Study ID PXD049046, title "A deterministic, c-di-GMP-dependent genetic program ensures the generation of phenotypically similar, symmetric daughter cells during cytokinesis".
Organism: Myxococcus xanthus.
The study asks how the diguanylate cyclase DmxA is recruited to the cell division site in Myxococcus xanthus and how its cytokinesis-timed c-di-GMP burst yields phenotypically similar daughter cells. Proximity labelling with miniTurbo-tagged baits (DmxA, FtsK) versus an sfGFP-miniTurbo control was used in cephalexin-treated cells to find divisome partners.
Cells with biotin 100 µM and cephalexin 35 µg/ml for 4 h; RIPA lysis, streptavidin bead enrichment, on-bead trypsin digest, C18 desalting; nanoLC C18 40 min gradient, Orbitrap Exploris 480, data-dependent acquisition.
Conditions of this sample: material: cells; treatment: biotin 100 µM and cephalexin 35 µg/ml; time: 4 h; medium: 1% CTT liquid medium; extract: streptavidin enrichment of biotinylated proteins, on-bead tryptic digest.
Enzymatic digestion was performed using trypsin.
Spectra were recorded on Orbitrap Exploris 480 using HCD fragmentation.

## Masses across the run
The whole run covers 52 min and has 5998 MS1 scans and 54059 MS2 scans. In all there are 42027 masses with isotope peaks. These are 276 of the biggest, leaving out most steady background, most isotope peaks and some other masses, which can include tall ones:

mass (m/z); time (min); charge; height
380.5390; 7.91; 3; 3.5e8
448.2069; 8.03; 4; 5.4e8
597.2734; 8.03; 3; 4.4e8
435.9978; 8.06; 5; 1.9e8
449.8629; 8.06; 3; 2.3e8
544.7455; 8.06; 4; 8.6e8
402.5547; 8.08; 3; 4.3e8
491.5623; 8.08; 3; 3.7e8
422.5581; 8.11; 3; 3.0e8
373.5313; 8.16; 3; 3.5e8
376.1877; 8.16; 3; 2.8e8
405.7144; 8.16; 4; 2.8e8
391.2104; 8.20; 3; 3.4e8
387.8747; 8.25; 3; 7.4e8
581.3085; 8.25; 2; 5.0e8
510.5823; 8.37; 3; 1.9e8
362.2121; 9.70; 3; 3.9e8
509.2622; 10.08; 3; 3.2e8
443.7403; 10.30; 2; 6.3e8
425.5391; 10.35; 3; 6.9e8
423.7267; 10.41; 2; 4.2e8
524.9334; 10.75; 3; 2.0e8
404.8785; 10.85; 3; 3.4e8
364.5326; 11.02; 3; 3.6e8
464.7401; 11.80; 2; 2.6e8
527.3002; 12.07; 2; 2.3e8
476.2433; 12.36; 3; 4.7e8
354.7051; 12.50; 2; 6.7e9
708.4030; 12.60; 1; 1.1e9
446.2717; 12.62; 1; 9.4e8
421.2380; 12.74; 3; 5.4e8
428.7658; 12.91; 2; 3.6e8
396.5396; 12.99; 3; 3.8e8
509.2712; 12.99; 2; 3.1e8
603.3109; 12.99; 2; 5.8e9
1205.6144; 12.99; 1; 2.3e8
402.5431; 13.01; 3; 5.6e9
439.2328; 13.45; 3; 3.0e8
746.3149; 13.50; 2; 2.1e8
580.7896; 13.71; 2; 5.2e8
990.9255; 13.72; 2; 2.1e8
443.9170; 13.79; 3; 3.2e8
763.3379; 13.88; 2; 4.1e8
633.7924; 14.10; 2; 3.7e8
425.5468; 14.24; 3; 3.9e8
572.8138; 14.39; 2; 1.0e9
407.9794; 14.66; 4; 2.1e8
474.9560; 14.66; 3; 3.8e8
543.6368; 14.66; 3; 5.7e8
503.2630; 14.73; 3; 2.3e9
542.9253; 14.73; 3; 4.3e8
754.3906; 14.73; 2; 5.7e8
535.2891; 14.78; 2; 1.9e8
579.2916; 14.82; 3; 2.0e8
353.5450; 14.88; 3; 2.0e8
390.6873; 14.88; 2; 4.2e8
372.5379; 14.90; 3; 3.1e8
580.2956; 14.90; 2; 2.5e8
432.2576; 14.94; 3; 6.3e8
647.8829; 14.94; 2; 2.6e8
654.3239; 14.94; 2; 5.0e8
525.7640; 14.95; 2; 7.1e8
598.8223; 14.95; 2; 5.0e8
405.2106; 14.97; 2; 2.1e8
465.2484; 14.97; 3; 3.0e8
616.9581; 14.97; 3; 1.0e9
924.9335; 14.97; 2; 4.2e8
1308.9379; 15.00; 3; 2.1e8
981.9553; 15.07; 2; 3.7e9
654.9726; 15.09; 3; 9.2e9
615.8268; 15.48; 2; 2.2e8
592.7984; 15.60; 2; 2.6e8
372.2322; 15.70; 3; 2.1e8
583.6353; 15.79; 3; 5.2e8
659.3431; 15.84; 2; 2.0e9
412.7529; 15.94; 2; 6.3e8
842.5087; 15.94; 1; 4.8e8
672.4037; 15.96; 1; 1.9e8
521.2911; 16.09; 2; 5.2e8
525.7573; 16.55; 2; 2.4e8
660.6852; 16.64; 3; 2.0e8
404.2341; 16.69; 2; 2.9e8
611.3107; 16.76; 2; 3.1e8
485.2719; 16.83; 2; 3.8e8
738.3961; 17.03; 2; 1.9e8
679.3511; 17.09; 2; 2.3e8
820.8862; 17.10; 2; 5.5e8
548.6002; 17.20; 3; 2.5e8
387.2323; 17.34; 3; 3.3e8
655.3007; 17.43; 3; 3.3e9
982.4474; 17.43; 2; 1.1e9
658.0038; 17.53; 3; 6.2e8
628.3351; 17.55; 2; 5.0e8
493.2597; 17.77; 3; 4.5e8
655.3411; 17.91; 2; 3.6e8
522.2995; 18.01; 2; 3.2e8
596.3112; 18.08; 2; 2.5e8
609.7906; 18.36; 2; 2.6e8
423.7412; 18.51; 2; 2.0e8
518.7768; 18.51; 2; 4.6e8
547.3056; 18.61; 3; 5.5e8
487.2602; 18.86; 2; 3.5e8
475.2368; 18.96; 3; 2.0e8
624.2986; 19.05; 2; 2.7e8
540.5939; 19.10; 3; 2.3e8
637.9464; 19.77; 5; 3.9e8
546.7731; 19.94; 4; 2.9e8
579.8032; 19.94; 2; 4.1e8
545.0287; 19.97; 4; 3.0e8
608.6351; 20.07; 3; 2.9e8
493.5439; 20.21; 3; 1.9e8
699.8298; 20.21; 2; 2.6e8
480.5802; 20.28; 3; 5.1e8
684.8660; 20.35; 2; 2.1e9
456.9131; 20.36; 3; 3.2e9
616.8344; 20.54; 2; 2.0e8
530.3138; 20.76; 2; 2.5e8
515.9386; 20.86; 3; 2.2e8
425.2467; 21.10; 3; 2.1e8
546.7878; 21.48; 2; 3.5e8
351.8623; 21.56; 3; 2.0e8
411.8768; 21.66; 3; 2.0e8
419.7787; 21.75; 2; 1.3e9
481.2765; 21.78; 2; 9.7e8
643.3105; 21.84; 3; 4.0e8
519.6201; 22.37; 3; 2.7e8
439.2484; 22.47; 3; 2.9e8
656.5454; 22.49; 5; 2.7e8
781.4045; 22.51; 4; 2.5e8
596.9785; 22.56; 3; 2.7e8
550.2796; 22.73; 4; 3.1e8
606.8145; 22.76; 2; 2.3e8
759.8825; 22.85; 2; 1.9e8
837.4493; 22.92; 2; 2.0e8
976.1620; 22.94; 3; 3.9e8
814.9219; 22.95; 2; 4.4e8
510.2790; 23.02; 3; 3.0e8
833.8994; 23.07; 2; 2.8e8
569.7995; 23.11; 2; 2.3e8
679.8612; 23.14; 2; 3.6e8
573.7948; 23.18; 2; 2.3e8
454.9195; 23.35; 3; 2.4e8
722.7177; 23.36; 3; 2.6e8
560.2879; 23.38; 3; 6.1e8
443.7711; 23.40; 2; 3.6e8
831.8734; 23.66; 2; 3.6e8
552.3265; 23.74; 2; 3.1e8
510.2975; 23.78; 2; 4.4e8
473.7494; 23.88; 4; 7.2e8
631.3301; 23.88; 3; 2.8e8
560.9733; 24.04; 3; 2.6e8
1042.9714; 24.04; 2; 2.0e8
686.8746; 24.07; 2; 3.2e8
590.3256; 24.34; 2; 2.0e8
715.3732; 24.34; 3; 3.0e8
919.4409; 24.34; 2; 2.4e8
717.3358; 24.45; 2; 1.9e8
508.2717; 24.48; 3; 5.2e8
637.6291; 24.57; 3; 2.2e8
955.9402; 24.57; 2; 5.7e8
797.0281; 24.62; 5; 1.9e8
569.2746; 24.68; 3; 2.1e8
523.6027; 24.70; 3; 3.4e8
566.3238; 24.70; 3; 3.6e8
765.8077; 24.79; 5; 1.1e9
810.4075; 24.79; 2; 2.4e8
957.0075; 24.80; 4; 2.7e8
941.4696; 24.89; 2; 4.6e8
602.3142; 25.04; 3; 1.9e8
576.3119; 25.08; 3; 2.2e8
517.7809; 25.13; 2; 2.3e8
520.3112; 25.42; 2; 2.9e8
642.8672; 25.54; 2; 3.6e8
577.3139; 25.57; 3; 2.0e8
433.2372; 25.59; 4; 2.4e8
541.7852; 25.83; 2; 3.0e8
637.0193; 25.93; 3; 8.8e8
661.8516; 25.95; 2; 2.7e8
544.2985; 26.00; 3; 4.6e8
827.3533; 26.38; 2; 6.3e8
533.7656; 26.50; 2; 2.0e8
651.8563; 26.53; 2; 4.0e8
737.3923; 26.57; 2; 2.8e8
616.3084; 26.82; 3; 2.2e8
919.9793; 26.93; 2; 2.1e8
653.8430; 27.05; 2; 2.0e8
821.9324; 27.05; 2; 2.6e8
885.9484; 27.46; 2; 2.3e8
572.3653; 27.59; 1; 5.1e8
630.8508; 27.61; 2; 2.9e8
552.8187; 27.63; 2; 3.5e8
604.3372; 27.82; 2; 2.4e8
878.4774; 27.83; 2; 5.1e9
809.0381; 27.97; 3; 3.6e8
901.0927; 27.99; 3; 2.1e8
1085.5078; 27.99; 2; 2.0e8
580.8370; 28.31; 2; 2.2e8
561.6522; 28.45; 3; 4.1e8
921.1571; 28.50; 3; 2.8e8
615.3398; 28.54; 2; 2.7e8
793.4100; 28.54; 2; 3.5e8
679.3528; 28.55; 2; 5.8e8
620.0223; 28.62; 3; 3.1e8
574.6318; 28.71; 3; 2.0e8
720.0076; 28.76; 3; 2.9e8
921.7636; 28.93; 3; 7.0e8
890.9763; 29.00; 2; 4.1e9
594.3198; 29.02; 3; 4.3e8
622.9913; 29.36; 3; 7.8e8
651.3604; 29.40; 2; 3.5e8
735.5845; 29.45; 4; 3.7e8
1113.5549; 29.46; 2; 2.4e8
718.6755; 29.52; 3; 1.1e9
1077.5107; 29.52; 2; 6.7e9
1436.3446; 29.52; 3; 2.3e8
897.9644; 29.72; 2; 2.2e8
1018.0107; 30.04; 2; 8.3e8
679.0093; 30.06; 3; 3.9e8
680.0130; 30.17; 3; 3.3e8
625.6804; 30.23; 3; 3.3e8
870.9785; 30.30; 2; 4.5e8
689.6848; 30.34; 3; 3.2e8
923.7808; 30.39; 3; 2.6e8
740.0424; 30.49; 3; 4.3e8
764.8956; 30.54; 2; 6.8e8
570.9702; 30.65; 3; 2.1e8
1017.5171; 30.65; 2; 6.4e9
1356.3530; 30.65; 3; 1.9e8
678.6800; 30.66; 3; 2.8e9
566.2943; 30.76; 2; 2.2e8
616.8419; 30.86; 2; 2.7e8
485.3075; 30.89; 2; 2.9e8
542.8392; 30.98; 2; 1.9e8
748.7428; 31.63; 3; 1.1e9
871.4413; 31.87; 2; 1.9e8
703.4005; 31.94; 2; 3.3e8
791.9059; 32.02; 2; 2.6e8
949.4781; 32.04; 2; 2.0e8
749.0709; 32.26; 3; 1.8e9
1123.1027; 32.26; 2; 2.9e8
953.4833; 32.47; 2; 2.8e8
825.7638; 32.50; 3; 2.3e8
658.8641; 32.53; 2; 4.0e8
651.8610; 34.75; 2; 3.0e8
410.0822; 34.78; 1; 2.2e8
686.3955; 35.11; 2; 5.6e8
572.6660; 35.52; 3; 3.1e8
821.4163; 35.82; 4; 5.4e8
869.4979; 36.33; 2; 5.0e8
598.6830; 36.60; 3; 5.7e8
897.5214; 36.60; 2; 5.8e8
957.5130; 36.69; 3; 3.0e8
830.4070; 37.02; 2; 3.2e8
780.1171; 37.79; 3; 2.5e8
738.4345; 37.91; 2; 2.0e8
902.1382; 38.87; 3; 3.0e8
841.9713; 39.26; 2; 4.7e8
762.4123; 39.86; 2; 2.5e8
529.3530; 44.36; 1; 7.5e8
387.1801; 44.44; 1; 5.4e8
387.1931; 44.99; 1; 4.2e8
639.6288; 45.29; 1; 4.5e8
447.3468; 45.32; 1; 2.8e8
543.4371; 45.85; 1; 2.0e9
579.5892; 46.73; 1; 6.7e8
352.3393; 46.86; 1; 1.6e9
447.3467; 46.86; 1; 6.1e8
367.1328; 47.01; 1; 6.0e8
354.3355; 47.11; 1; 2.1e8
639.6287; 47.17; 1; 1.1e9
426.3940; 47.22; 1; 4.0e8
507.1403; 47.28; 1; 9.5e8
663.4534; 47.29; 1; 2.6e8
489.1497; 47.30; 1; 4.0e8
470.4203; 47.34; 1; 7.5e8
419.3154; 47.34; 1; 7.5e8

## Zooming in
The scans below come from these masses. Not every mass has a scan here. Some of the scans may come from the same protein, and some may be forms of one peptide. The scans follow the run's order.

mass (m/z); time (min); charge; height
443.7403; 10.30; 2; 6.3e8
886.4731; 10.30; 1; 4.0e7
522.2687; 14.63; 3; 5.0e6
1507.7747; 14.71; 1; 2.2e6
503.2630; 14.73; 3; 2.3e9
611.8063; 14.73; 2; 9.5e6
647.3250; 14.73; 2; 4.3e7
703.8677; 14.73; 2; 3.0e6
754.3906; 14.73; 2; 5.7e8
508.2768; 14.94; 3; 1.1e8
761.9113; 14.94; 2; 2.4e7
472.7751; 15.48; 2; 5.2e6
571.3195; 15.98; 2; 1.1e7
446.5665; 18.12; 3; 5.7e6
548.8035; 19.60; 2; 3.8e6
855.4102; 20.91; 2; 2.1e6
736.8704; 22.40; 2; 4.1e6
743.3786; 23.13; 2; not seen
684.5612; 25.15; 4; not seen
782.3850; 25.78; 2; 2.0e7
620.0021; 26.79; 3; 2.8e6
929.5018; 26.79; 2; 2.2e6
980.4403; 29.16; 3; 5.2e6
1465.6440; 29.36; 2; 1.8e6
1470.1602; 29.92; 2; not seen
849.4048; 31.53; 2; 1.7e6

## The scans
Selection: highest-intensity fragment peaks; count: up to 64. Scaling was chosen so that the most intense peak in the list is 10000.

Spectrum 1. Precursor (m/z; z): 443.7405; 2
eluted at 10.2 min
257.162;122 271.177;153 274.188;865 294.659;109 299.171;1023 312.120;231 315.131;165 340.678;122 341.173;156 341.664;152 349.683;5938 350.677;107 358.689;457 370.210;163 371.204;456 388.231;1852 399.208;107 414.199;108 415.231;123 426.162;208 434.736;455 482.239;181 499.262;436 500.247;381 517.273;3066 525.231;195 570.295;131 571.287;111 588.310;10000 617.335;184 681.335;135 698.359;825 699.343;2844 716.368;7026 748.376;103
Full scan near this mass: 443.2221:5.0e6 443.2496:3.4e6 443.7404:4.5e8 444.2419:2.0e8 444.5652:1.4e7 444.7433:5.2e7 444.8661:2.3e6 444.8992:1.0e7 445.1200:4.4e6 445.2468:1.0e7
Putative peptide: GLQAENVR, near certain, 99%
Fragment ions: y2-NH3 = 257.162 | a3 = 271.177 | y2 = 274.188 | y5++ = 294.659 | b3 = 299.171 | internal AEN = 315.131 | y6-H2O++ = 349.683 | y6++ = 358.689 | b4 = 370.210 | y3-NH3 = 371.204 | y3 = 388.231 | internal AENV = 414.199 | y7++ = 415.231 | precursor-H2O++ = 434.736 | y4-H2O = 499.262 | y4-NH3 = 500.247 | y4 = 517.273 | y5-H2O = 570.295 | y5-NH3 = 571.287 | y5 = 588.310 | y6-H2O = 698.359 | y6-NH3 = 699.343 | y6 = 716.368

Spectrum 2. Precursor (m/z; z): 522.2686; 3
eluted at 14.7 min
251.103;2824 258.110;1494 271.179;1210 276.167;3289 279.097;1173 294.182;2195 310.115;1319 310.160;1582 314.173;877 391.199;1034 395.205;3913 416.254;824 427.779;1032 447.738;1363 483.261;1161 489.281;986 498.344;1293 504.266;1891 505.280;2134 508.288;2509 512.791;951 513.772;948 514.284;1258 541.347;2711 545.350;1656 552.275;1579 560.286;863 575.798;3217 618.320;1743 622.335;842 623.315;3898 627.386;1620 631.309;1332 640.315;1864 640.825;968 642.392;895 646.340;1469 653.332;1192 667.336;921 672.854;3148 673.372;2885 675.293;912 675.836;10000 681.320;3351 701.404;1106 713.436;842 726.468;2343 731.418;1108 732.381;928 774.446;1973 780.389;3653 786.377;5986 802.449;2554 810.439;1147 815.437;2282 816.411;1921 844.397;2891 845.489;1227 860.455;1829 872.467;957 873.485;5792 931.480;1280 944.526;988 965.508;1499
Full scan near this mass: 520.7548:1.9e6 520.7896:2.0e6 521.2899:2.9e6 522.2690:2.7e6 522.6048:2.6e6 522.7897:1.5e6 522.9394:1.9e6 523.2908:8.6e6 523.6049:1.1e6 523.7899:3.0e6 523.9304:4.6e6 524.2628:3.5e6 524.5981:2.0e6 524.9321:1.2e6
Putative peptide: TLAEGQK[+57.0215]VEFETR, very likely, 90%
Fragment ions: internal AEG = 258.110 | y2 = 276.167 | internal LAE = 314.173 | y7++ = 483.261 | y4 = 552.275 | y9++ = 575.798 | y10-H2O++ = 631.309 | y10++ = 640.315 | y11++ = 675.836 | y5 = 681.320 | y12++ = 732.381 | y6 = 780.389 | y7 = 965.508

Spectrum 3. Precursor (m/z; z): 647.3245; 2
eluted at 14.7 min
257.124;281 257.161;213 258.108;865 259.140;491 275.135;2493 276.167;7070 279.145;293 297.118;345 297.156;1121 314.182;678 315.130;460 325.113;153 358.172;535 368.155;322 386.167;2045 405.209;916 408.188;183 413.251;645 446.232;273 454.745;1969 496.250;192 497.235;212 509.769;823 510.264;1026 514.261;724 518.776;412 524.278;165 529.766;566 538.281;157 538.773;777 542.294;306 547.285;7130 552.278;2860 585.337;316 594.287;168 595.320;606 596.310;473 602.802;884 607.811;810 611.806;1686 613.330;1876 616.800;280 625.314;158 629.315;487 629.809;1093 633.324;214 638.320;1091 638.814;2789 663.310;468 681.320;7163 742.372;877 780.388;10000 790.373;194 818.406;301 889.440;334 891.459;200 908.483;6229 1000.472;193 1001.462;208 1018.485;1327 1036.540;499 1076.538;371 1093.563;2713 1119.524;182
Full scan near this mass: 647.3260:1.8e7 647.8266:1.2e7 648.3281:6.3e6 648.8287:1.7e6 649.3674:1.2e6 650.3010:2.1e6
Relative to scan 2, this peptide measures about 271.15 Da lighter. The peaks in common include scan 2's y2, y4, y5 and y6.
Putative peptide: AEGQKVEFETR, near certain, 99%
Fragment ions: internal QK = 257.161 | b3 = 258.108 | y2-NH3 = 259.140 | y2 = 276.167 | internal EGQ-H2O = 297.118 | internal GQK = 314.182 | internal EGQ = 315.130 | a4 = 358.172 | b4-H2O = 368.155 | b4 = 386.167 | y3 = 405.209 | internal GQKV = 413.251 | y7-NH3++ = 446.232 | y7++ = 454.745 | b5-H2O = 496.250 | b5-NH3 = 497.235 | y8-H2O++ = 509.769 | y8-NH3++ = 510.264 | b5 = 514.261 | y8++ = 518.776 | y9-H2O++ = 538.281 | y9-NH3++ = 538.773 | y9++ = 547.285 | y4 = 552.278 | a6 = 585.337 | b6-H2O = 595.320 | b6-NH3 = 596.310 | y10-H2O++ = 602.802 | y10++ = 611.806 | b6 = 613.330 | precursor-H2O++ = 638.320 | precursor-NH3++ = 638.814 | y5-H2O = 663.310 | y5 = 681.320 | b7 = 742.372 | y6 = 780.388 | b8 = 889.440 | y7-NH3 = 891.459 | y7 = 908.483 | b9-H2O = 1000.472 | b9-NH3 = 1001.462 | b9 = 1018.485 | y8 = 1036.540 | y9-NH3 = 1076.538 | y9 = 1093.563 | b10 = 1119.524

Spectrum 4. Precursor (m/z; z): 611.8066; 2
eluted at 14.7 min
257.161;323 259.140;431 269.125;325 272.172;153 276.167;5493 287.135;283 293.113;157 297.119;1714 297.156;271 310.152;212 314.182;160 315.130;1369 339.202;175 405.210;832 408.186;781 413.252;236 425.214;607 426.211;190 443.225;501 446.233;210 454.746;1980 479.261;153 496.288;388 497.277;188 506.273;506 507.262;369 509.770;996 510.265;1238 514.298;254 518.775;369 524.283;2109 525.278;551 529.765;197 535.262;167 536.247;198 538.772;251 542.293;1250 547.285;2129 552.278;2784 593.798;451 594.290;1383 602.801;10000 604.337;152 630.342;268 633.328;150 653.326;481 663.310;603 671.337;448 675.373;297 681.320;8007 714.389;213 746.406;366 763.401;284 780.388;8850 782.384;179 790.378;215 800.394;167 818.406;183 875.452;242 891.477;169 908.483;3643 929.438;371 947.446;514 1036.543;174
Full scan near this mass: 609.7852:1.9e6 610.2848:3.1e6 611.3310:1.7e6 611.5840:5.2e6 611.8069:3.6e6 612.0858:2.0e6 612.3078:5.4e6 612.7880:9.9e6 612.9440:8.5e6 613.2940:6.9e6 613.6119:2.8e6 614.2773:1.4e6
Against scan 3, the neutral mass is about 71.04 Da lighter. The two peak together, so the shorter may have broken off the longer in the ion source. Recurring here: scan 3's y4, y5, y6, y7, y7++, y8, y8++ and y9++. Shifted by that mass: scan 3's b4 to 315.130 (b3 here), b5 to 443.225 (b4 here), b6 to 542.293 (b5 here), b7 to 671.337 (b6 here), b8 to 818.406 (b7 here).
Putative peptide: EGQKVEFETR, near certain, 99%
Fragment ions: internal QK = 257.161 | y2-NH3 = 259.140 | y2 = 276.167 | a3 = 287.135 | b3-H2O = 297.119 | internal GQK = 314.182 | b3 = 315.130 | y3 = 405.210 | internal GQKV = 413.252 | b4-H2O = 425.214 | b4 = 443.225 | y7-NH3++ = 446.233 | y7++ = 454.746 | y8-H2O++ = 509.770 | y8-NH3++ = 510.265 | a5 = 514.298 | y8++ = 518.775 | b5-H2O = 524.283 | y9-NH3++ = 538.772 | b5 = 542.293 | y9++ = 547.285 | y4 = 552.278 | precursor-H2O++ = 602.801 | b6-H2O = 653.326 | y5-H2O = 663.310 | b6 = 671.337 | y5 = 681.320 | y6 = 780.388 | b7-H2O = 800.394 | b7 = 818.406 | y7 = 908.483 | b8-H2O = 929.438 | b8 = 947.446 | y8 = 1036.543

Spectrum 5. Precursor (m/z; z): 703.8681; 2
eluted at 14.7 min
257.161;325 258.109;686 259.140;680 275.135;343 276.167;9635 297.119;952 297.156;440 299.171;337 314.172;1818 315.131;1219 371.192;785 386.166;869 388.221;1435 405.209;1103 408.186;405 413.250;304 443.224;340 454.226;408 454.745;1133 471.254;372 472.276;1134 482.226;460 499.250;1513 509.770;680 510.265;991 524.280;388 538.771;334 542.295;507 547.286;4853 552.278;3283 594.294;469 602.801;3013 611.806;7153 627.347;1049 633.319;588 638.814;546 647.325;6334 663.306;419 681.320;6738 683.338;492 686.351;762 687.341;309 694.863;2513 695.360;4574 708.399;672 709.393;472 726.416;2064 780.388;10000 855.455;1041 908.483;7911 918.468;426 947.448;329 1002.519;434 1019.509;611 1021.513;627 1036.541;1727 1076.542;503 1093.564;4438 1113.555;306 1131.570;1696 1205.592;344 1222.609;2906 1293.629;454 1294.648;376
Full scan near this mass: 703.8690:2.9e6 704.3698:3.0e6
Relative to scan 3, this peptide measures about 113.09 Da heavier. The two peak together, so the shorter may have broken off the longer in the ion source. Recurring here: scan 3's y5, y6, y7, y7++, y8, y9, y9++ and y10++. Moved by the same mass: that scan's b3 to 371.192 (b4 here), b4 to 499.250 (b5 here), b5 to 627.347 (b6 here), b6 to 726.416 (b7 here), b7 to 855.455 (b8 here).
Putative peptide: LAEGQKVEFETR, near certain, 99%
Fragment ions: internal QK = 257.161 | internal AEG = 258.109 | y2-NH3 = 259.140 | y2 = 276.167 | internal EGQ-H2O = 297.119 | b3 = 314.172 | internal EGQ = 315.131 | b4 = 371.192 | internal AEGQ = 386.166 | y3 = 405.209 | internal GQKV = 413.250 | internal EGQK = 443.224 | y7++ = 454.745 | a5 = 471.254 | b5-NH3 = 482.226 | b5 = 499.250 | y8-H2O++ = 509.770 | y8-NH3++ = 510.265 | y9-NH3++ = 538.771 | y9++ = 547.286 | y4 = 552.278 | y10-H2O++ = 602.801 | y10++ = 611.806 | b6 = 627.347 | y11-NH3++ = 638.814 | y11++ = 647.325 | y5-H2O = 663.306 | y5 = 681.320 | precursor-H2O++ = 694.863 | precursor-NH3++ = 695.360 | b7-H2O = 708.399 | b7-NH3 = 709.393 | b7 = 726.416 | y6 = 780.388 | b8 = 855.455 | y7 = 908.483 | b9 = 1002.519 | y8-NH3 = 1019.509 | y8 = 1036.541 | y9-NH3 = 1076.542 | y9 = 1093.564 | b10-H2O = 1113.555 | b10 = 1131.570 | y10 = 1222.609

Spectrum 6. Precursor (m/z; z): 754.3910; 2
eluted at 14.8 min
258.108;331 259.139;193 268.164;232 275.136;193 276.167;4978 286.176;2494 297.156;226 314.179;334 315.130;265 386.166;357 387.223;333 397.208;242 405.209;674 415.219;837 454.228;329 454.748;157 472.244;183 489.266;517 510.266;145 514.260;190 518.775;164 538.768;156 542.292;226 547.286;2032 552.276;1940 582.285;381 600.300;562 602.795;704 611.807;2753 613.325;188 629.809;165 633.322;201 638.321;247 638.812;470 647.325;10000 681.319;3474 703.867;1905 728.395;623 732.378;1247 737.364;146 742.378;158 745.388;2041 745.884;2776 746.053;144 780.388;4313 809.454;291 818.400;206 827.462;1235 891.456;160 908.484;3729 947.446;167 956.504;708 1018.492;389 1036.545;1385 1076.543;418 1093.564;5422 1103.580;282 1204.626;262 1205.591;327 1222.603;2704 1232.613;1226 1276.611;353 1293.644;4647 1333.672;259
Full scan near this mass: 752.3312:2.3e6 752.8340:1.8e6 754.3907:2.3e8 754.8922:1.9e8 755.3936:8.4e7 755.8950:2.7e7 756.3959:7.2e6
Relative to scan 2, this peptide measures about 57.02 Da lighter. Shared peaks include scan 2's y2, y4, y5 and y6. Shifted by that mass, divided by the ion's charge: scan 2's y7 to 908.484, y7++ to 454.748, y9++ to 547.286, y10++ to 611.807, y11++ to 647.325.
Putative peptide: TLAEGQKVEFETR, near certain, 99%
Fragment ions: internal AEG = 258.108 | y2-NH3 = 259.139 | b3-H2O = 268.164 | y2 = 276.167 | b3 = 286.176 | internal EGQ = 315.130 | internal AEGQ = 386.166 | a4 = 387.223 | b4-H2O = 397.208 | y3 = 405.209 | b4 = 415.219 | b5-H2O = 454.228 | y7++ = 454.748 | b5 = 472.244 | y8-NH3++ = 510.266 | y8++ = 518.775 | y9-NH3++ = 538.768 | y9++ = 547.286 | y4 = 552.276 | b6-H2O = 582.285 | b6 = 600.300 | y10++ = 611.807 | y11-H2O++ = 638.321 | y11-NH3++ = 638.812 | y11++ = 647.325 | y5 = 681.319 | y12++ = 703.867 | b7 = 728.395 | precursor-H2O++ = 745.388 | precursor-NH3++ = 745.884 | y6 = 780.388 | b8-H2O = 809.454 | b8 = 827.462 | y7-NH3 = 891.456 | y7 = 908.484 | b9 = 956.504 | y8 = 1036.545 | y9-NH3 = 1076.543 | y9 = 1093.564 | b10 = 1103.580 | a11 = 1204.626 | y10 = 1222.603 | b11 = 1232.613 | y11-NH3 = 1276.611 | y11 = 1293.644 | b12 = 1333.672

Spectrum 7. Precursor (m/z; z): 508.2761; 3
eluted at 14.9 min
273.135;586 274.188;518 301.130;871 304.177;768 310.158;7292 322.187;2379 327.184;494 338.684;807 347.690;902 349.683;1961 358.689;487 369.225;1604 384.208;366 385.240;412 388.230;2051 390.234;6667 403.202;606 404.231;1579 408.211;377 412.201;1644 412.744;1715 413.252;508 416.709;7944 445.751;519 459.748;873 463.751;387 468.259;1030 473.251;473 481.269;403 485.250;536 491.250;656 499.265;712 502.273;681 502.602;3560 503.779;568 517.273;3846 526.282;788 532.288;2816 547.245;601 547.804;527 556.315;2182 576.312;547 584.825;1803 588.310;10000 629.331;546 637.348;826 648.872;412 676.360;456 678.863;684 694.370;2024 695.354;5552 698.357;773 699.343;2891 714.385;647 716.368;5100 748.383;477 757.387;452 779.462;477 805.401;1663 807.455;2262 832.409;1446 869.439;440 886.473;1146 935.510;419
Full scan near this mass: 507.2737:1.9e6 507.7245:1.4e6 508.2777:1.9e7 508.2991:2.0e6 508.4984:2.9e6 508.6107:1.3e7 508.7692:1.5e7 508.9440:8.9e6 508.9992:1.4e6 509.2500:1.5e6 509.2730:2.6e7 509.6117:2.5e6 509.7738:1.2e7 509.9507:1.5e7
Against scan 1, this peptide measures about 636.34 Da heavier. Recurring here: scan 1's y2, y3, y4, y5, y6 and y6++. Moved by the same mass: that scan's b3 to 935.510 (b7 here).
Putative peptide: K[+226.0776]GPKGLQAENVR, very likely, 90%
Fragment ions: y2 = 274.188 | a1 = 327.184 | b5-H2O++ = 338.684 | b5++ = 347.690 | y6-H2O++ = 349.683 | y6++ = 358.689 | a2 = 384.208 | y3 = 388.230 | b6++ = 404.231 | b2 = 412.201 | b7-NH3++ = 459.748 | b7++ = 468.259 | y4-H2O = 499.265 | precursor-H2O+++ = 502.273 | precursor-NH3+++ = 502.602 | b8++ = 503.779 | y4 = 517.273 | y10-NH3++ = 547.804 | y10++ = 556.315 | y11-NH3++ = 576.312 | y11++ = 584.825 | y5 = 588.310 | b4 = 637.348 | b5-H2O = 676.360 | b5 = 694.370 | y6-H2O = 698.357 | y6-NH3 = 699.343 | y6 = 716.368 | a6 = 779.462 | b6 = 807.455 | y8 = 886.473 | b7 = 935.510

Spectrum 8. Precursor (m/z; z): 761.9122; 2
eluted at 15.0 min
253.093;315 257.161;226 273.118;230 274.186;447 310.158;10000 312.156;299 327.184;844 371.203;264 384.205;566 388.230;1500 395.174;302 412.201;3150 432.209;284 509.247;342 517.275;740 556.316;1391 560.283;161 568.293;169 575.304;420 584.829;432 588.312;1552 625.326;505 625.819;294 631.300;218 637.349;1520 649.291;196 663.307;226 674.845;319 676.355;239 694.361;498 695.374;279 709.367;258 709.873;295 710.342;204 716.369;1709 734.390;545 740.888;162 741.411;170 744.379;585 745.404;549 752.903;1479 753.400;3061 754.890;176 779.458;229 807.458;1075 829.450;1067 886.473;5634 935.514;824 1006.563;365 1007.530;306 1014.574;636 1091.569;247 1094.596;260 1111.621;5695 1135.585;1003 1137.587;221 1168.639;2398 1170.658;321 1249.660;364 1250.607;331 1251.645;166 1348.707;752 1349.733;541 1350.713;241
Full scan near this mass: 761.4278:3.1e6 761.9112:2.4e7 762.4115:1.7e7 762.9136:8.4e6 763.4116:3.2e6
Same neutral mass as scan 7, in a different charge state and at about the same time. The peaks in common include that scan's y2, y3, y4, y5, y6, y8, y10++ and y11++.
Putative peptide: K[+226.0776]GPKGLQAENVR, very likely, 90%
Fragment ions: y2-NH3 = 257.161 | y2 = 274.186 | a1 = 327.184 | y3-NH3 = 371.203 | a2 = 384.205 | y3 = 388.230 | b2-NH3 = 395.174 | b2 = 412.201 | b3 = 509.247 | y4 = 517.275 | y10++ = 556.316 | b9++ = 568.293 | y11++ = 584.829 | y5 = 588.312 | b10++ = 625.326 | b4 = 637.349 | b11++ = 674.845 | b5-H2O = 676.355 | b5 = 694.361 | y6 = 716.369 | precursor-H2O++ = 752.903 | precursor-NH3++ = 753.400 | a6 = 779.458 | b6 = 807.458 | y7 = 829.450 | y8 = 886.473 | b7 = 935.514 | b8 = 1006.563 | y9 = 1014.574 | y10-NH3 = 1094.596 | y10 = 1111.621 | b9 = 1135.585 | y11 = 1168.639 | b10 = 1249.660 | b11 = 1348.707

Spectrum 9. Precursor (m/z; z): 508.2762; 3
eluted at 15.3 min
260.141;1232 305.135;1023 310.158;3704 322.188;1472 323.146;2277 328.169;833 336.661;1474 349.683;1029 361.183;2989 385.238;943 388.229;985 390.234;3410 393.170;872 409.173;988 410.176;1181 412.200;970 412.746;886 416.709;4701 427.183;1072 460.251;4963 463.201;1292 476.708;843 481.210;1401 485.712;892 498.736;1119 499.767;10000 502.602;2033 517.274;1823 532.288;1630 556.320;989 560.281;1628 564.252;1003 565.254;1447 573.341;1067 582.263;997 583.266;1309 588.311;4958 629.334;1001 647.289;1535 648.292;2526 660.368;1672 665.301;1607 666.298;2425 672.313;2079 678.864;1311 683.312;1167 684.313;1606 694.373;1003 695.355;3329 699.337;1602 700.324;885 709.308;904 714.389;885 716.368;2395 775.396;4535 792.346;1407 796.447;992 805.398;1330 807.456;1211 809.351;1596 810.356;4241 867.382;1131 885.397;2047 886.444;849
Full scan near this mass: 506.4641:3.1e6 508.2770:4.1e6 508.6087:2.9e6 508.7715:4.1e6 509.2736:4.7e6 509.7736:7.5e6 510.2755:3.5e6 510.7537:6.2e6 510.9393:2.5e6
Same precursor as scan 7 and at about the same time. Shared peaks include scan 7's b2, b5, b6, y3, y4, y5, y6 and y10++.
Putative peptide: K[+226.0776]GPKGLQAENVR, very likely, 85%
Fragment ions: y6-H2O++ = 349.683 | y3 = 388.229 | b2 = 412.200 | precursor-NH3+++ = 502.602 | y4 = 517.274 | y10++ = 556.320 | y5 = 588.311 | b5 = 694.373 | y6-NH3 = 699.337 | y6 = 716.368 | b6 = 807.456

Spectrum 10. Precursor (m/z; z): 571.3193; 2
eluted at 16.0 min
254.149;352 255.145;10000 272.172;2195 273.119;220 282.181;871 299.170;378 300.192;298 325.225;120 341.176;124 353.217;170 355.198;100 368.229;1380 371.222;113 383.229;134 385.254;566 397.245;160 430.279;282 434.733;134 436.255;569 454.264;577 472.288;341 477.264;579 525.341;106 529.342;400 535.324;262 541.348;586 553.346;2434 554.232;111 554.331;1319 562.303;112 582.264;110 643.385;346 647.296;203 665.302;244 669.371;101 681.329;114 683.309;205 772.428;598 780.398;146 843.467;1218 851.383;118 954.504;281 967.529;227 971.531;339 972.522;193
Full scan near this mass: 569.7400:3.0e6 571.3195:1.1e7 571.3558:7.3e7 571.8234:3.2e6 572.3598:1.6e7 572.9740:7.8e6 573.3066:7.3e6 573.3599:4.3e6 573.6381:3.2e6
Relative to scan 1, this peptide measures about 255.16 Da heavier. The peaks in common include that scan's b3. Shifted by that mass: scan 1's y2 to 529.342 (y5 here), y3 to 643.385 (y6 here), y4 to 772.428 (y7 here), y5 to 843.467 (y8 here), y6 to 971.531 (y9 here).
Putative peptide: GLQAENVRVVG, near certain, 99%
Fragment ions: b3 = 299.170 | y4 = 430.279 | b8++ = 434.733 | y9-H2O++ = 477.264 | y5 = 529.342 | y6 = 643.385 | y7 = 772.428 | y8 = 843.467 | y9-NH3 = 954.504 | b9 = 967.529 | y9 = 971.531

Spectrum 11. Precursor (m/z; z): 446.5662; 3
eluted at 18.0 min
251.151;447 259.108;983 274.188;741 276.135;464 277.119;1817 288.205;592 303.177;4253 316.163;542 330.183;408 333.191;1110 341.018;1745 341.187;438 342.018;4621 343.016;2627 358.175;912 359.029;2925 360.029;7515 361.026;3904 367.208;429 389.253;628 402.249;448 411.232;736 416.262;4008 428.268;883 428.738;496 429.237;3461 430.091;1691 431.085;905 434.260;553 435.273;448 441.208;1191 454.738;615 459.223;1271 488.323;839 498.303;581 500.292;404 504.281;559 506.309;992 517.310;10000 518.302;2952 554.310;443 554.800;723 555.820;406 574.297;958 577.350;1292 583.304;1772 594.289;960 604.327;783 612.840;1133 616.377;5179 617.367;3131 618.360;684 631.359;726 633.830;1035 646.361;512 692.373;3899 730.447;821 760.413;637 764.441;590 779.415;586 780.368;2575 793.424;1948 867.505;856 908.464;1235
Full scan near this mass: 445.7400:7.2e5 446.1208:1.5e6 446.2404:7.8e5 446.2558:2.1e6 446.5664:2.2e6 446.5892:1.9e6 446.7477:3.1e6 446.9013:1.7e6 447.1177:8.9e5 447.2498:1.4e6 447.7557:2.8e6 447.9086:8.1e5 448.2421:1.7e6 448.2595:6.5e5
Putative peptide: ATGTVKWFNDAK, very likely, 90%
Fragment ions: y7++ = 454.738 | y9++ = 554.800 | y10-H2O++ = 574.297 | y10++ = 583.304 | y5 = 594.289 | y11++ = 633.830 | y6 = 780.368 | y7 = 908.464
Probable co-eluting peptide: EFVTLAGR (2+, m/z 446.75): b2 = 277.119 | y3 = 303.177 | y4 = 416.262 | y5 = 517.310 | y6 = 616.377

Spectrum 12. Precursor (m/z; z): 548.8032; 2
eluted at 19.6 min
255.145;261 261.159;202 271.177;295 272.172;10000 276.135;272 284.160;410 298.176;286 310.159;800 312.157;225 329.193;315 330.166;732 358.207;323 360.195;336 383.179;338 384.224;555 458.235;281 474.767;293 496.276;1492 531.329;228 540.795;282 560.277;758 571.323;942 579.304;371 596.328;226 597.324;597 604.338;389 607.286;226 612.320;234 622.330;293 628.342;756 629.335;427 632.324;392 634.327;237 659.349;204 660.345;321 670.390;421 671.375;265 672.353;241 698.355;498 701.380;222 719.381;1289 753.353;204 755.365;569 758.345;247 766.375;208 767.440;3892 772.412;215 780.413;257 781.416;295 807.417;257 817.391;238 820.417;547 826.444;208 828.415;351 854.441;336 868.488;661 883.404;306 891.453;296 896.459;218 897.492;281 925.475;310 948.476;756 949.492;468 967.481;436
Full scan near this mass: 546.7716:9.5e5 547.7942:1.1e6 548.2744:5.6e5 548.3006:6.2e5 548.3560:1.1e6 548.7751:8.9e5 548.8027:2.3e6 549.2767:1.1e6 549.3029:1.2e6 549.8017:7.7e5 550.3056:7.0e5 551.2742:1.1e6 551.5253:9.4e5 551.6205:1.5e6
Putative peptide: DITPVLADPR, near certain, 99%
Fragment ions: y2-NH3 = 255.145 | y2 = 272.172 | internal TPV = 298.176 | b3-H2O = 312.157 | b3 = 330.166 | y7++ = 384.224 | y4 = 458.235 | internal PVLAD = 496.276 | y5 = 571.323 | y6 = 670.390 | y7 = 767.440 | y8 = 868.488

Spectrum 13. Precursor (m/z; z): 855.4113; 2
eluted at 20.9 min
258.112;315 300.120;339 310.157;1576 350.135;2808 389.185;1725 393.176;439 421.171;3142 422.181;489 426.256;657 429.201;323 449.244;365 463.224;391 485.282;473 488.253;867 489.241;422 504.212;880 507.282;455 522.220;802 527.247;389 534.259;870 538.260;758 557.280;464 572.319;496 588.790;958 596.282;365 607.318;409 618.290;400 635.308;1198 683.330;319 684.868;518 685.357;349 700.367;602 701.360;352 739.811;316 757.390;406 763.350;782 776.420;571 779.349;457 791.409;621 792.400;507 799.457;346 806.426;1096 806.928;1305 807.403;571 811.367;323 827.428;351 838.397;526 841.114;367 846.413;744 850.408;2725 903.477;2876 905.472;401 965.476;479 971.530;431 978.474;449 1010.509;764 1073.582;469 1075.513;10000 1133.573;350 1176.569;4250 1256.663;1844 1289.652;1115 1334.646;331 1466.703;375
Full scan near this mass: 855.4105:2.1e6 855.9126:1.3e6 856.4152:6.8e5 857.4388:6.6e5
Putative peptide: ADYAITPQPSFTADGR, very likely, 90%
Fragment ions: b3 = 350.135 | a4 = 393.176 | b4 = 421.171 | internal YAIT = 449.244 | b5 = 534.259 | y10++ = 538.260 | y11++ = 588.790 | b6 = 635.308 | y15-NH3++ = 811.367 | precursor-H2O++ = 846.413 | y8 = 850.408 | y9 = 978.474 | y10 = 1075.513 | y11 = 1176.569 | y12 = 1289.652

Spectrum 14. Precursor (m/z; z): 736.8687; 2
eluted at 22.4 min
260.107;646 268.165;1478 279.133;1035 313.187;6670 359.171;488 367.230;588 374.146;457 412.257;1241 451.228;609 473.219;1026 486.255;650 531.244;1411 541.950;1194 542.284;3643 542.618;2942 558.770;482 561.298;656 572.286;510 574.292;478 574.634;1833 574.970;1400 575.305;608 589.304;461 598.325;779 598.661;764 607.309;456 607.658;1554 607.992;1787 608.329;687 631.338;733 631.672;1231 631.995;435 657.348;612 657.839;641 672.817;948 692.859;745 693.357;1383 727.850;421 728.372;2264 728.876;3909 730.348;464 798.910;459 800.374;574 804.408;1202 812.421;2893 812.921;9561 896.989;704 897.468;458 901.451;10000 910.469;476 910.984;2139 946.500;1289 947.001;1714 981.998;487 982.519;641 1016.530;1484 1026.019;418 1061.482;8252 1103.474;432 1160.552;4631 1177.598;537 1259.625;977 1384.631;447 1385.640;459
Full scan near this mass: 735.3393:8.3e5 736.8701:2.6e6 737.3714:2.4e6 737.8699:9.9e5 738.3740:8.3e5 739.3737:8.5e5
Putative peptide: VNVVC[+57.0215]PGWTAVDR, near certain, 99%
Fragment ions: b3 = 313.187 | internal WTA = 359.171 | b4 = 412.257 | y8++ = 451.228 | internal NVVC[+57.0215] = 473.219 | y9++ = 531.244 | y5 = 561.298 | b5 = 572.286 | y6-NH3 = 730.348 | y7 = 804.408 | y8 = 901.451 | y9 = 1061.482 | y10 = 1160.552 | y11 = 1259.625

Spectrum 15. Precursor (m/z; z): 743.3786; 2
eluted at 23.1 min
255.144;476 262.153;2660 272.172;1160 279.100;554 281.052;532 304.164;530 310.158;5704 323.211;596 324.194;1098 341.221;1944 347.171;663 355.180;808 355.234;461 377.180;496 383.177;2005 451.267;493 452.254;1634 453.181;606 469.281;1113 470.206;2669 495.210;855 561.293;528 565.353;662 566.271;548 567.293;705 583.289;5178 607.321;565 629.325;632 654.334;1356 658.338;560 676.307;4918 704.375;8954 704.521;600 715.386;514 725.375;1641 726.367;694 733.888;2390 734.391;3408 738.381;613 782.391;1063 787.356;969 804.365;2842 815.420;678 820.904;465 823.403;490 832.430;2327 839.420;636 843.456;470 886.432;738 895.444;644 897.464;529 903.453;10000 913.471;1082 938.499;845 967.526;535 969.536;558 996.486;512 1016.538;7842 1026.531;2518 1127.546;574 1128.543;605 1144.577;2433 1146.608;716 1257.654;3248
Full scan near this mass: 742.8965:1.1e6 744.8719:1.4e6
Putative peptide: DK[+226.0776]LAQPGFVER, very likely, 90%
Fragment ions: y2 = 304.164 | b5-NH3++ = 383.177 | b2-NH3 = 453.181 | b2 = 470.206 | b3-NH3 = 566.271 | b3 = 583.289 | y5 = 607.321 | b4 = 654.334 | y6 = 704.375 | b5 = 782.391 | y7-NH3 = 815.420 | y7 = 832.430 | y8-NH3 = 886.432 | y8 = 903.453 | y9 = 1016.538

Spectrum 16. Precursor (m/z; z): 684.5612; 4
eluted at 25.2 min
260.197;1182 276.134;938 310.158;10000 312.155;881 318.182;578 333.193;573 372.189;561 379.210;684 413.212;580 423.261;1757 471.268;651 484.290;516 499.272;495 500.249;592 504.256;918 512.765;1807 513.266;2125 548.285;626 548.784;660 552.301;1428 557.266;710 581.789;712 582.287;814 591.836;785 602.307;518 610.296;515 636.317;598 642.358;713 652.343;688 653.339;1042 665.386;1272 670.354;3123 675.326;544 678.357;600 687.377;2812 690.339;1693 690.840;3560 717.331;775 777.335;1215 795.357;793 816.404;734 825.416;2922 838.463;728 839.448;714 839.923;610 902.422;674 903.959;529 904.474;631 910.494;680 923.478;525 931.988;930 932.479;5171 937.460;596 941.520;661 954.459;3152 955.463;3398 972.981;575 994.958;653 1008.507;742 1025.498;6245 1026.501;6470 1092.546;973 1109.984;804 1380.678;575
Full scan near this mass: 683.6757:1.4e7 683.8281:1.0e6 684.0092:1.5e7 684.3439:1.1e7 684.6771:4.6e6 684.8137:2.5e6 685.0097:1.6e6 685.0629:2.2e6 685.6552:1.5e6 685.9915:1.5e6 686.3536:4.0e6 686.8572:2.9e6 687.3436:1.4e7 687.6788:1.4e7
Putative peptide: GFIAQDDGGADVFC[+57.0215]HHTAIQTDGFR, likely, 70%
Fragment ions: b3 = 318.182 | y3 = 379.210 | b5-H2O = 499.272 | b5-NH3 = 500.249 | y15++ = 902.422 | y18++ = 994.958 | y9 = 1008.507 | y20++ = 1109.984

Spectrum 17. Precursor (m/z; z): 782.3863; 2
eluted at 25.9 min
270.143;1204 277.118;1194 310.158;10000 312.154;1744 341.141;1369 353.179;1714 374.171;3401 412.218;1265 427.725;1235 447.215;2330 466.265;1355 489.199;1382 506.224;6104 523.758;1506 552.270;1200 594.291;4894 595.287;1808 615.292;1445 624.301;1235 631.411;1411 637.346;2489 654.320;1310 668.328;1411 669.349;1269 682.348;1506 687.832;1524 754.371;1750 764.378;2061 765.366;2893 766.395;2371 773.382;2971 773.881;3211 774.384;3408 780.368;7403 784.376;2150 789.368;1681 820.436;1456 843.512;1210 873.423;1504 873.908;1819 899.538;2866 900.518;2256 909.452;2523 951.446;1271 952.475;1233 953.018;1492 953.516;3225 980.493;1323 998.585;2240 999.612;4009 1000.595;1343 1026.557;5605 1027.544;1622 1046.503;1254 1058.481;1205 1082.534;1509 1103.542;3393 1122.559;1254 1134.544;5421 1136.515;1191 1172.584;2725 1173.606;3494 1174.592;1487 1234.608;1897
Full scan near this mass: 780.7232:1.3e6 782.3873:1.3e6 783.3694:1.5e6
Putative peptide: ATGTVK[+226.0776]WFNDAK, toss-up, 40%
Fragment ions: b5-H2O = 412.218 | y4 = 447.215 | y5 = 594.291 | y10-NH3++ = 687.832 | b6-H2O = 766.395 | precursor-H2O++ = 773.382 | precursor-NH3++ = 773.881 | precursor-NH3++ isotope = 774.384 | y6 = 780.368 | b7-H2O = 952.475 | y7 = 1134.544

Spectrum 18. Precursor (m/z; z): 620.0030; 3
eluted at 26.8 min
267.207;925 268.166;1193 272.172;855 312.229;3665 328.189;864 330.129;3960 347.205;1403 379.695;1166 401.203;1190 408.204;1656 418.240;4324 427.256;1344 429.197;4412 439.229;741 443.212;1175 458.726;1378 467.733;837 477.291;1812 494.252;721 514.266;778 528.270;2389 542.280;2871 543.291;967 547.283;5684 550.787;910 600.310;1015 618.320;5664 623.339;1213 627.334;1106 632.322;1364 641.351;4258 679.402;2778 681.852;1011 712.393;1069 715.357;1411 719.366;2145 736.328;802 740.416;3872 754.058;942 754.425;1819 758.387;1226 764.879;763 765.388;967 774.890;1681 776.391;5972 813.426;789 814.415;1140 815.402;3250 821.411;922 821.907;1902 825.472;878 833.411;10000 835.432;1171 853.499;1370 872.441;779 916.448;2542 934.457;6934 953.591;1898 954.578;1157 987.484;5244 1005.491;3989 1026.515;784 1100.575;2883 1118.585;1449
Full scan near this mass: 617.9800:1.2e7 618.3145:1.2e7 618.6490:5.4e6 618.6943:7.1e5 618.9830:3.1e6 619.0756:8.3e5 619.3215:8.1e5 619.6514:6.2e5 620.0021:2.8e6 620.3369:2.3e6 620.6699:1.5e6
Putative peptide: VLVVDDVLATGGTAEATAR, near certain, 99%
Fragment ions: b3 = 312.229 | internal DVL = 328.189 | internal VDD = 330.129 | y3 = 347.205 | y8-H2O++ = 379.695 | y9-H2O++ = 408.204 | y4 = 418.240 | internal LVVD = 427.256 | internal VVDD = 429.197 | internal DDVL = 443.212 | y10-H2O++ = 458.726 | y10++ = 467.733 | y11-H2O++ = 494.252 | y5 = 547.283 | y12-H2O++ = 550.787 | y6-H2O = 600.310 | y6 = 618.320 | b6-H2O = 623.339 | b6 = 641.351 | y15-H2O++ = 715.357 | y7 = 719.366 | b7 = 740.416 | y8-H2O = 758.387 | y16-H2O++ = 764.879 | y16-H2O++ isotope = 765.388 | y8 = 776.391 | y17-H2O++ = 814.415 | y9-H2O = 815.402 | y9 = 833.411 | b8 = 853.499 | y10-H2O = 916.448 | y10 = 934.457 | y11-H2O = 987.484 | y11 = 1005.491 | y12-H2O = 1100.575 | y12 = 1118.585

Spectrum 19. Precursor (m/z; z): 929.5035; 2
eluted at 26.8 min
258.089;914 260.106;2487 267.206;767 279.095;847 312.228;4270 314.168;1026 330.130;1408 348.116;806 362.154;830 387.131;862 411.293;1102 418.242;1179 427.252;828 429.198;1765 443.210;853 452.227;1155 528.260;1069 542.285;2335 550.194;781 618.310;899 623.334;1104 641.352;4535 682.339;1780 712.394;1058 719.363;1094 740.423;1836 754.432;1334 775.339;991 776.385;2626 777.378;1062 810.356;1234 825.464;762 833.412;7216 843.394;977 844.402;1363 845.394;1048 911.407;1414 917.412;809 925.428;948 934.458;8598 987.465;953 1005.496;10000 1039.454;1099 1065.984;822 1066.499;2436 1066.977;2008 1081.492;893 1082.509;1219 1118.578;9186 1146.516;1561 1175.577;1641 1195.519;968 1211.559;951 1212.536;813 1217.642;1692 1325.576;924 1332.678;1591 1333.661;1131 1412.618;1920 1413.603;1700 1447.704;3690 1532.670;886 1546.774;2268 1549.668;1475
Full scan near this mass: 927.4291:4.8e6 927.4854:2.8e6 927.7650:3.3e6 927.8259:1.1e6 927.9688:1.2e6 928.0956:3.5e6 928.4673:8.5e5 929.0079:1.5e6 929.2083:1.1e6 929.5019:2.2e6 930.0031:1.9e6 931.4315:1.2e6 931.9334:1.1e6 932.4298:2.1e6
The same neutral mass as scan 18, at another charge and at about the same time. The peaks in common include that scan's b7, y4, y7, y8, y9, y10, y11 and y12.
Putative peptide: VLVVDDVLATGGTAEATAR, near certain, 99%
Fragment ions: b3 = 312.228 | internal VDD = 330.130 | b4 = 411.293 | y4 = 418.242 | internal LVVD = 427.252 | internal VVDD = 429.198 | b6-H2O = 623.334 | b6 = 641.352 | y7 = 719.363 | b7 = 740.423 | y8 = 776.385 | y9 = 833.412 | y10 = 934.458 | y11 = 1005.496 | y12 = 1118.578 | y13 = 1217.642 | y14 = 1332.678 | y15 = 1447.704 | y16 = 1546.774

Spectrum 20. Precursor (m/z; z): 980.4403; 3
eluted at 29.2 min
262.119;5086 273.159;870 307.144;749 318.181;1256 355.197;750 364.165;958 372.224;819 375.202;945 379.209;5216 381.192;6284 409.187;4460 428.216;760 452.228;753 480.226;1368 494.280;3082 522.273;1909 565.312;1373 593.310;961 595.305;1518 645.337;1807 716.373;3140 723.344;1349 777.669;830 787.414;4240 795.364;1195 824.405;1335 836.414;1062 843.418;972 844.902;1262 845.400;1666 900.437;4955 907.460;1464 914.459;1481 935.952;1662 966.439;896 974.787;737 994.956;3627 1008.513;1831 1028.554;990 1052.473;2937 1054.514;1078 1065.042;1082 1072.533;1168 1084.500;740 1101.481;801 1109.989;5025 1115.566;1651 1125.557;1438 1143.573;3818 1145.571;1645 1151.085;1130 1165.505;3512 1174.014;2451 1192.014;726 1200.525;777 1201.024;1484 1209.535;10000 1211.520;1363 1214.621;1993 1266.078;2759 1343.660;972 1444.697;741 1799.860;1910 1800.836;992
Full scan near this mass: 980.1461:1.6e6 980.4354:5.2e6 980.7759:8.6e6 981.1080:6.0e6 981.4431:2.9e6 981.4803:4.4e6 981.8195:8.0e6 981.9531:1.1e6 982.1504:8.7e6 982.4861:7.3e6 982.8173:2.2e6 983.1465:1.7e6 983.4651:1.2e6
Putative peptide: GFGFIAQDDGGADVFC[+57.0215]HHTAIQTDGFR, near certain, 99%
Fragment ions: b3 = 262.119 | internal GFI = 318.181 | y3 = 379.209 | a4 = 381.192 | b4 = 409.187 | internal IAQD = 428.216 | a5 = 494.280 | b5 = 522.273 | a6 = 565.312 | b6 = 593.310 | y6 = 723.344 | y13++ = 795.364 | y7 = 836.414 | y14++ = 844.902 | y14++ isotope = 845.400 | y8 = 907.460 | y17++ = 966.439 | precursor-NH3+++ = 974.787 | y18++ = 994.956 | y9 = 1008.513 | y20-NH3++ = 1101.481 | y20++ = 1109.989 | y10 = 1145.571 | y21-NH3++ = 1165.505 | y21++ = 1174.014 | y22-H2O++ = 1200.525 | y22-NH3++ = 1201.024 | y22++ = 1209.535 | y23++ = 1266.078

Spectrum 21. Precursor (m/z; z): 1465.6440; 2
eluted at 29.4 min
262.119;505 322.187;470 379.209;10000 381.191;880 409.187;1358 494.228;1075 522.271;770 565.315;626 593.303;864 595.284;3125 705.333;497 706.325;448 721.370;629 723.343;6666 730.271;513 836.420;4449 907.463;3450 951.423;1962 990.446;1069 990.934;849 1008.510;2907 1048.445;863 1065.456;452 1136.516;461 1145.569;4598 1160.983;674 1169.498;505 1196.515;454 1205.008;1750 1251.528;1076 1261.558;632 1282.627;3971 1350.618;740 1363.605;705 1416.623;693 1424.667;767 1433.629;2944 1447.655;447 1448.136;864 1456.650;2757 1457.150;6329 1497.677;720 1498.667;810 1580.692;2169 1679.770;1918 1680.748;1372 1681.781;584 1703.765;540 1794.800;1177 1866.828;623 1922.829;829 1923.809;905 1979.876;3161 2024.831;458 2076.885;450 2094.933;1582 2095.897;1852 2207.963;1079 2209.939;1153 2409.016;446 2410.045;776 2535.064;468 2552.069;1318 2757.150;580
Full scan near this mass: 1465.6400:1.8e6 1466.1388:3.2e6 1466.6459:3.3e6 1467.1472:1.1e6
Relative to scan 20, the neutral mass is about 9.03 Da lighter. The peaks in common include that scan's b5, b6, y3, y6, y7, y8, y9 and y10. Moved by the same mass, divided by the ion's charge: that scan's y18++ to 990.446, y21++ to 1169.498, y22++ to 1205.008, y23++ to 1261.558.
Putative peptide: GFGFIAQDDGGADVFC[+47.9847]HHTAIQTDGFR, very likely, 90%
Fragment ions: b3 = 262.119 | y2 = 322.187 | y3 = 379.209 | a4 = 381.191 | b4 = 409.187 | y4 = 494.228 | b5 = 522.271 | a6 = 565.315 | b6 = 593.303 | y5 = 595.284 | y6-H2O = 705.333 | y6-NH3 = 706.325 | b7 = 721.370 | y6 = 723.343 | y7 = 836.420 | y8 = 907.463 | b9 = 951.423 | y18++ = 990.446 | y9 = 1008.510 | b11-NH3 = 1048.445 | b11 = 1065.456 | b12 = 1136.516 | y10 = 1145.569 | y21-NH3++ = 1160.983 | y21++ = 1169.498 | y22-NH3++ = 1196.515 | y22++ = 1205.008 | b13 = 1251.528 | y23++ = 1261.558 | y11 = 1282.627 | b14 = 1350.618 | y25++ = 1363.605 | y12-NH3 = 1416.623 | y12 = 1433.629 | precursor-H2O++ = 1456.650 | precursor-NH3++ = 1457.150 | b15 = 1497.677 | y13 = 1580.692 | y14 = 1679.770 | y15 = 1794.800 | y17 = 1922.829 | y18 = 1979.876 | b20-H2O = 2076.885 | y19 = 2094.933 | b21 = 2207.963 | y20 = 2209.939 | y22 = 2409.016 | b24-NH3 = 2535.064 | b24 = 2552.069

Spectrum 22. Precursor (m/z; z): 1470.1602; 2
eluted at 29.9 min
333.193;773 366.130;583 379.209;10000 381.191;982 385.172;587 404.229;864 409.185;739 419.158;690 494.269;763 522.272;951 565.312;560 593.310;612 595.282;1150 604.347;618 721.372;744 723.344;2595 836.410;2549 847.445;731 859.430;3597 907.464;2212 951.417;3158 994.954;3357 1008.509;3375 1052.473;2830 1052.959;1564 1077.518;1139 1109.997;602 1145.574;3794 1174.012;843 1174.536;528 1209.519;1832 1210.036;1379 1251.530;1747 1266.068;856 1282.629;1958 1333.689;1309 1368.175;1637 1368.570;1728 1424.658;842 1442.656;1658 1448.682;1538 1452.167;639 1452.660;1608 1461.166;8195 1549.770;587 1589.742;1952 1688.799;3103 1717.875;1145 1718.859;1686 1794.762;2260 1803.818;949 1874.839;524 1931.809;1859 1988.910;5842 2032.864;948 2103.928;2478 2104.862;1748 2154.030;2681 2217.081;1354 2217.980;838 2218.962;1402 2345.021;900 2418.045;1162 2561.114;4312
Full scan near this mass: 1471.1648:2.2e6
The same neutral mass as scan 20, at another charge. Recurring here: scan 20's y8, y9, y10, y18++, y20++, y21++, y22++ and y23++.
Putative peptide: GFGFIAQDDGGADVFC[+57.0215]HHTAIQTDGFR, near certain, 99%
Fragment ions: y3 = 379.209 | a4 = 381.191 | b4 = 409.185 | b5 = 522.272 | a6 = 565.312 | b6 = 593.310 | y5 = 595.282 | b7 = 721.372 | y6 = 723.344 | y8 = 907.464 | b9 = 951.417 | y18++ = 994.954 | y9 = 1008.509 | y20++ = 1109.997 | y10 = 1145.574 | y21++ = 1174.012 | y22++ = 1209.519 | b13 = 1251.530 | y23++ = 1266.068 | y11 = 1282.629 | y12-H2O = 1424.658 | y12 = 1442.656 | precursor-H2O++ = 1461.166 | y13 = 1589.742 | y14 = 1688.799 | b17 = 1794.762 | y15 = 1803.818 | y16 = 1874.839 | b18 = 1931.809 | y18 = 1988.910 | b19 = 2032.864 | b20 = 2103.928 | y20 = 2218.962 | b22 = 2345.021 | y22 = 2418.045 | b24 = 2561.114

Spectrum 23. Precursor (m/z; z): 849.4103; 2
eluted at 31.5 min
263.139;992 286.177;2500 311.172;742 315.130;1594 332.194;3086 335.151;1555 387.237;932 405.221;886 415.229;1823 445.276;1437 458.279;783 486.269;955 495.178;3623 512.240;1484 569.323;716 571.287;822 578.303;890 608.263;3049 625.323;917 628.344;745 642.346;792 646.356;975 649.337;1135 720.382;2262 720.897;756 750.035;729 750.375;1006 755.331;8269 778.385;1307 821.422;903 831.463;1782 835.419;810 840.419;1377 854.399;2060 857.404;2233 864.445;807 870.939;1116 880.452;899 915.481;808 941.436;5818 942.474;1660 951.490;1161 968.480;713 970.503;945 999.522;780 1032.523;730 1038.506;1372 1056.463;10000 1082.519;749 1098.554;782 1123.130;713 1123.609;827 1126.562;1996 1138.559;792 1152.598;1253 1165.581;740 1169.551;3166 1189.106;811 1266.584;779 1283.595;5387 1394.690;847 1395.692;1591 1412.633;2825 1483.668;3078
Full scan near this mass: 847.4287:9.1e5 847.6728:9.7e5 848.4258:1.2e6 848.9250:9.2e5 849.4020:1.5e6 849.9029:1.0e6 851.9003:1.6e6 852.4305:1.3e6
Putative peptide: TLAENLDSVFLC[+57.0215]C[+57.0215]R, very likely, 90%
Fragment ions: b3 = 286.177 | internal AEN = 315.130 | y2 = 335.151 | y3 = 495.178 | b5-NH3 = 512.240 | y4 = 608.263 | b6-NH3 = 625.323 | b6 = 642.346 | y5 = 755.331 | y6 = 854.399 | y7 = 941.436 | y8 = 1056.463 | y9 = 1169.551 | y10 = 1283.595 | y11 = 1412.633 | y12 = 1483.668

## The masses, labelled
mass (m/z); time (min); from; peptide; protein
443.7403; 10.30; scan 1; GLQAENVR; cspA
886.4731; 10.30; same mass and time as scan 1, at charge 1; GLQAENVR; cspA
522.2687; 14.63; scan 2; TLAEGQK[+57.0215]VEFETR; cspA
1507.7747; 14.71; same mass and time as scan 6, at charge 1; TLAEGQKVEFETR; cspA
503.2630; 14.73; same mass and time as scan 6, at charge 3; TLAEGQKVEFETR; cspA
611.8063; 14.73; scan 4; EGQKVEFETR; cspA
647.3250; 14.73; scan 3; AEGQKVEFETR; cspA
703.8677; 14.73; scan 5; LAEGQKVEFETR; cspA
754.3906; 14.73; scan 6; TLAEGQKVEFETR; cspA
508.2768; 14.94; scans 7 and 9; K[+226.0776]GPKGLQAENVR; cspA
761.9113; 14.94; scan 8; K[+226.0776]GPKGLQAENVR; cspA
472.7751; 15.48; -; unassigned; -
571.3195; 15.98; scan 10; GLQAENVRVVG; cspA
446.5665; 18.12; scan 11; ATGTVKWFNDAK; cspA
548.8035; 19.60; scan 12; DITPVLADPR; apt
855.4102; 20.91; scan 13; ADYAITPQPSFTADGR; Type I phosphodiesterase/nucleotide pyrophosphatase family protein (Q1D4E5)
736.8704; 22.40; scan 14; VNVVC[+57.0215]PGWTAVDR; Oxidoreductase (A0AAE6G2B9)
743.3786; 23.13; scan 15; DK[+226.0776]LAQPGFVER; Oxidoreductase (A0AAE6G2B9)
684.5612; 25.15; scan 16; GFIAQDDGGADVFC[+57.0215]HHTAIQTDGFR (uncertain); cspA, if the peptide is right
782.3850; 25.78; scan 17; ATGTVK[+226.0776]WFNDAK (only a guess); cspA, if the peptide is right
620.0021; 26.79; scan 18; VLVVDDVLATGGTAEATAR; apt
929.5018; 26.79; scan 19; VLVVDDVLATGGTAEATAR; apt
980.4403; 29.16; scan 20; GFGFIAQDDGGADVFC[+57.0215]HHTAIQTDGFR; cspA
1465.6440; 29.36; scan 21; GFGFIAQDDGGADVFC[+47.9847]HHTAIQTDGFR; cspA
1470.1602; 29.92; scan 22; GFGFIAQDDGGADVFC[+57.0215]HHTAIQTDGFR; cspA
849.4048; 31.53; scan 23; TLAENLDSVFLC[+57.0215]C[+57.0215]R; Oxidoreductase (A0AAE6G2B9)

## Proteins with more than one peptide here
- Scans 1, 2, 3, 4, 5, 6, 7, 8, 9, 10, 11, 20, 21 and 22: 9 peptides of Cold-shock protein (cspA, Q9ZFK9). These scans cover residues 2-68 of its 68 residues. Scans 16 and 17 may belong here too.
- Scans 12, 18 and 19: 2 peptides of Adenine phosphoribosyltransferase (apt, Q1D1H1). These scans cover residues 36-45 and 128-146 of its 184 residues.
- Scans 14, 15 and 23: 3 peptides of Oxidoreductase (BHS09_21570, A0AAE6G2B9). These scans cover residues 109-122, 182-194 and 197-207 of its 258 residues.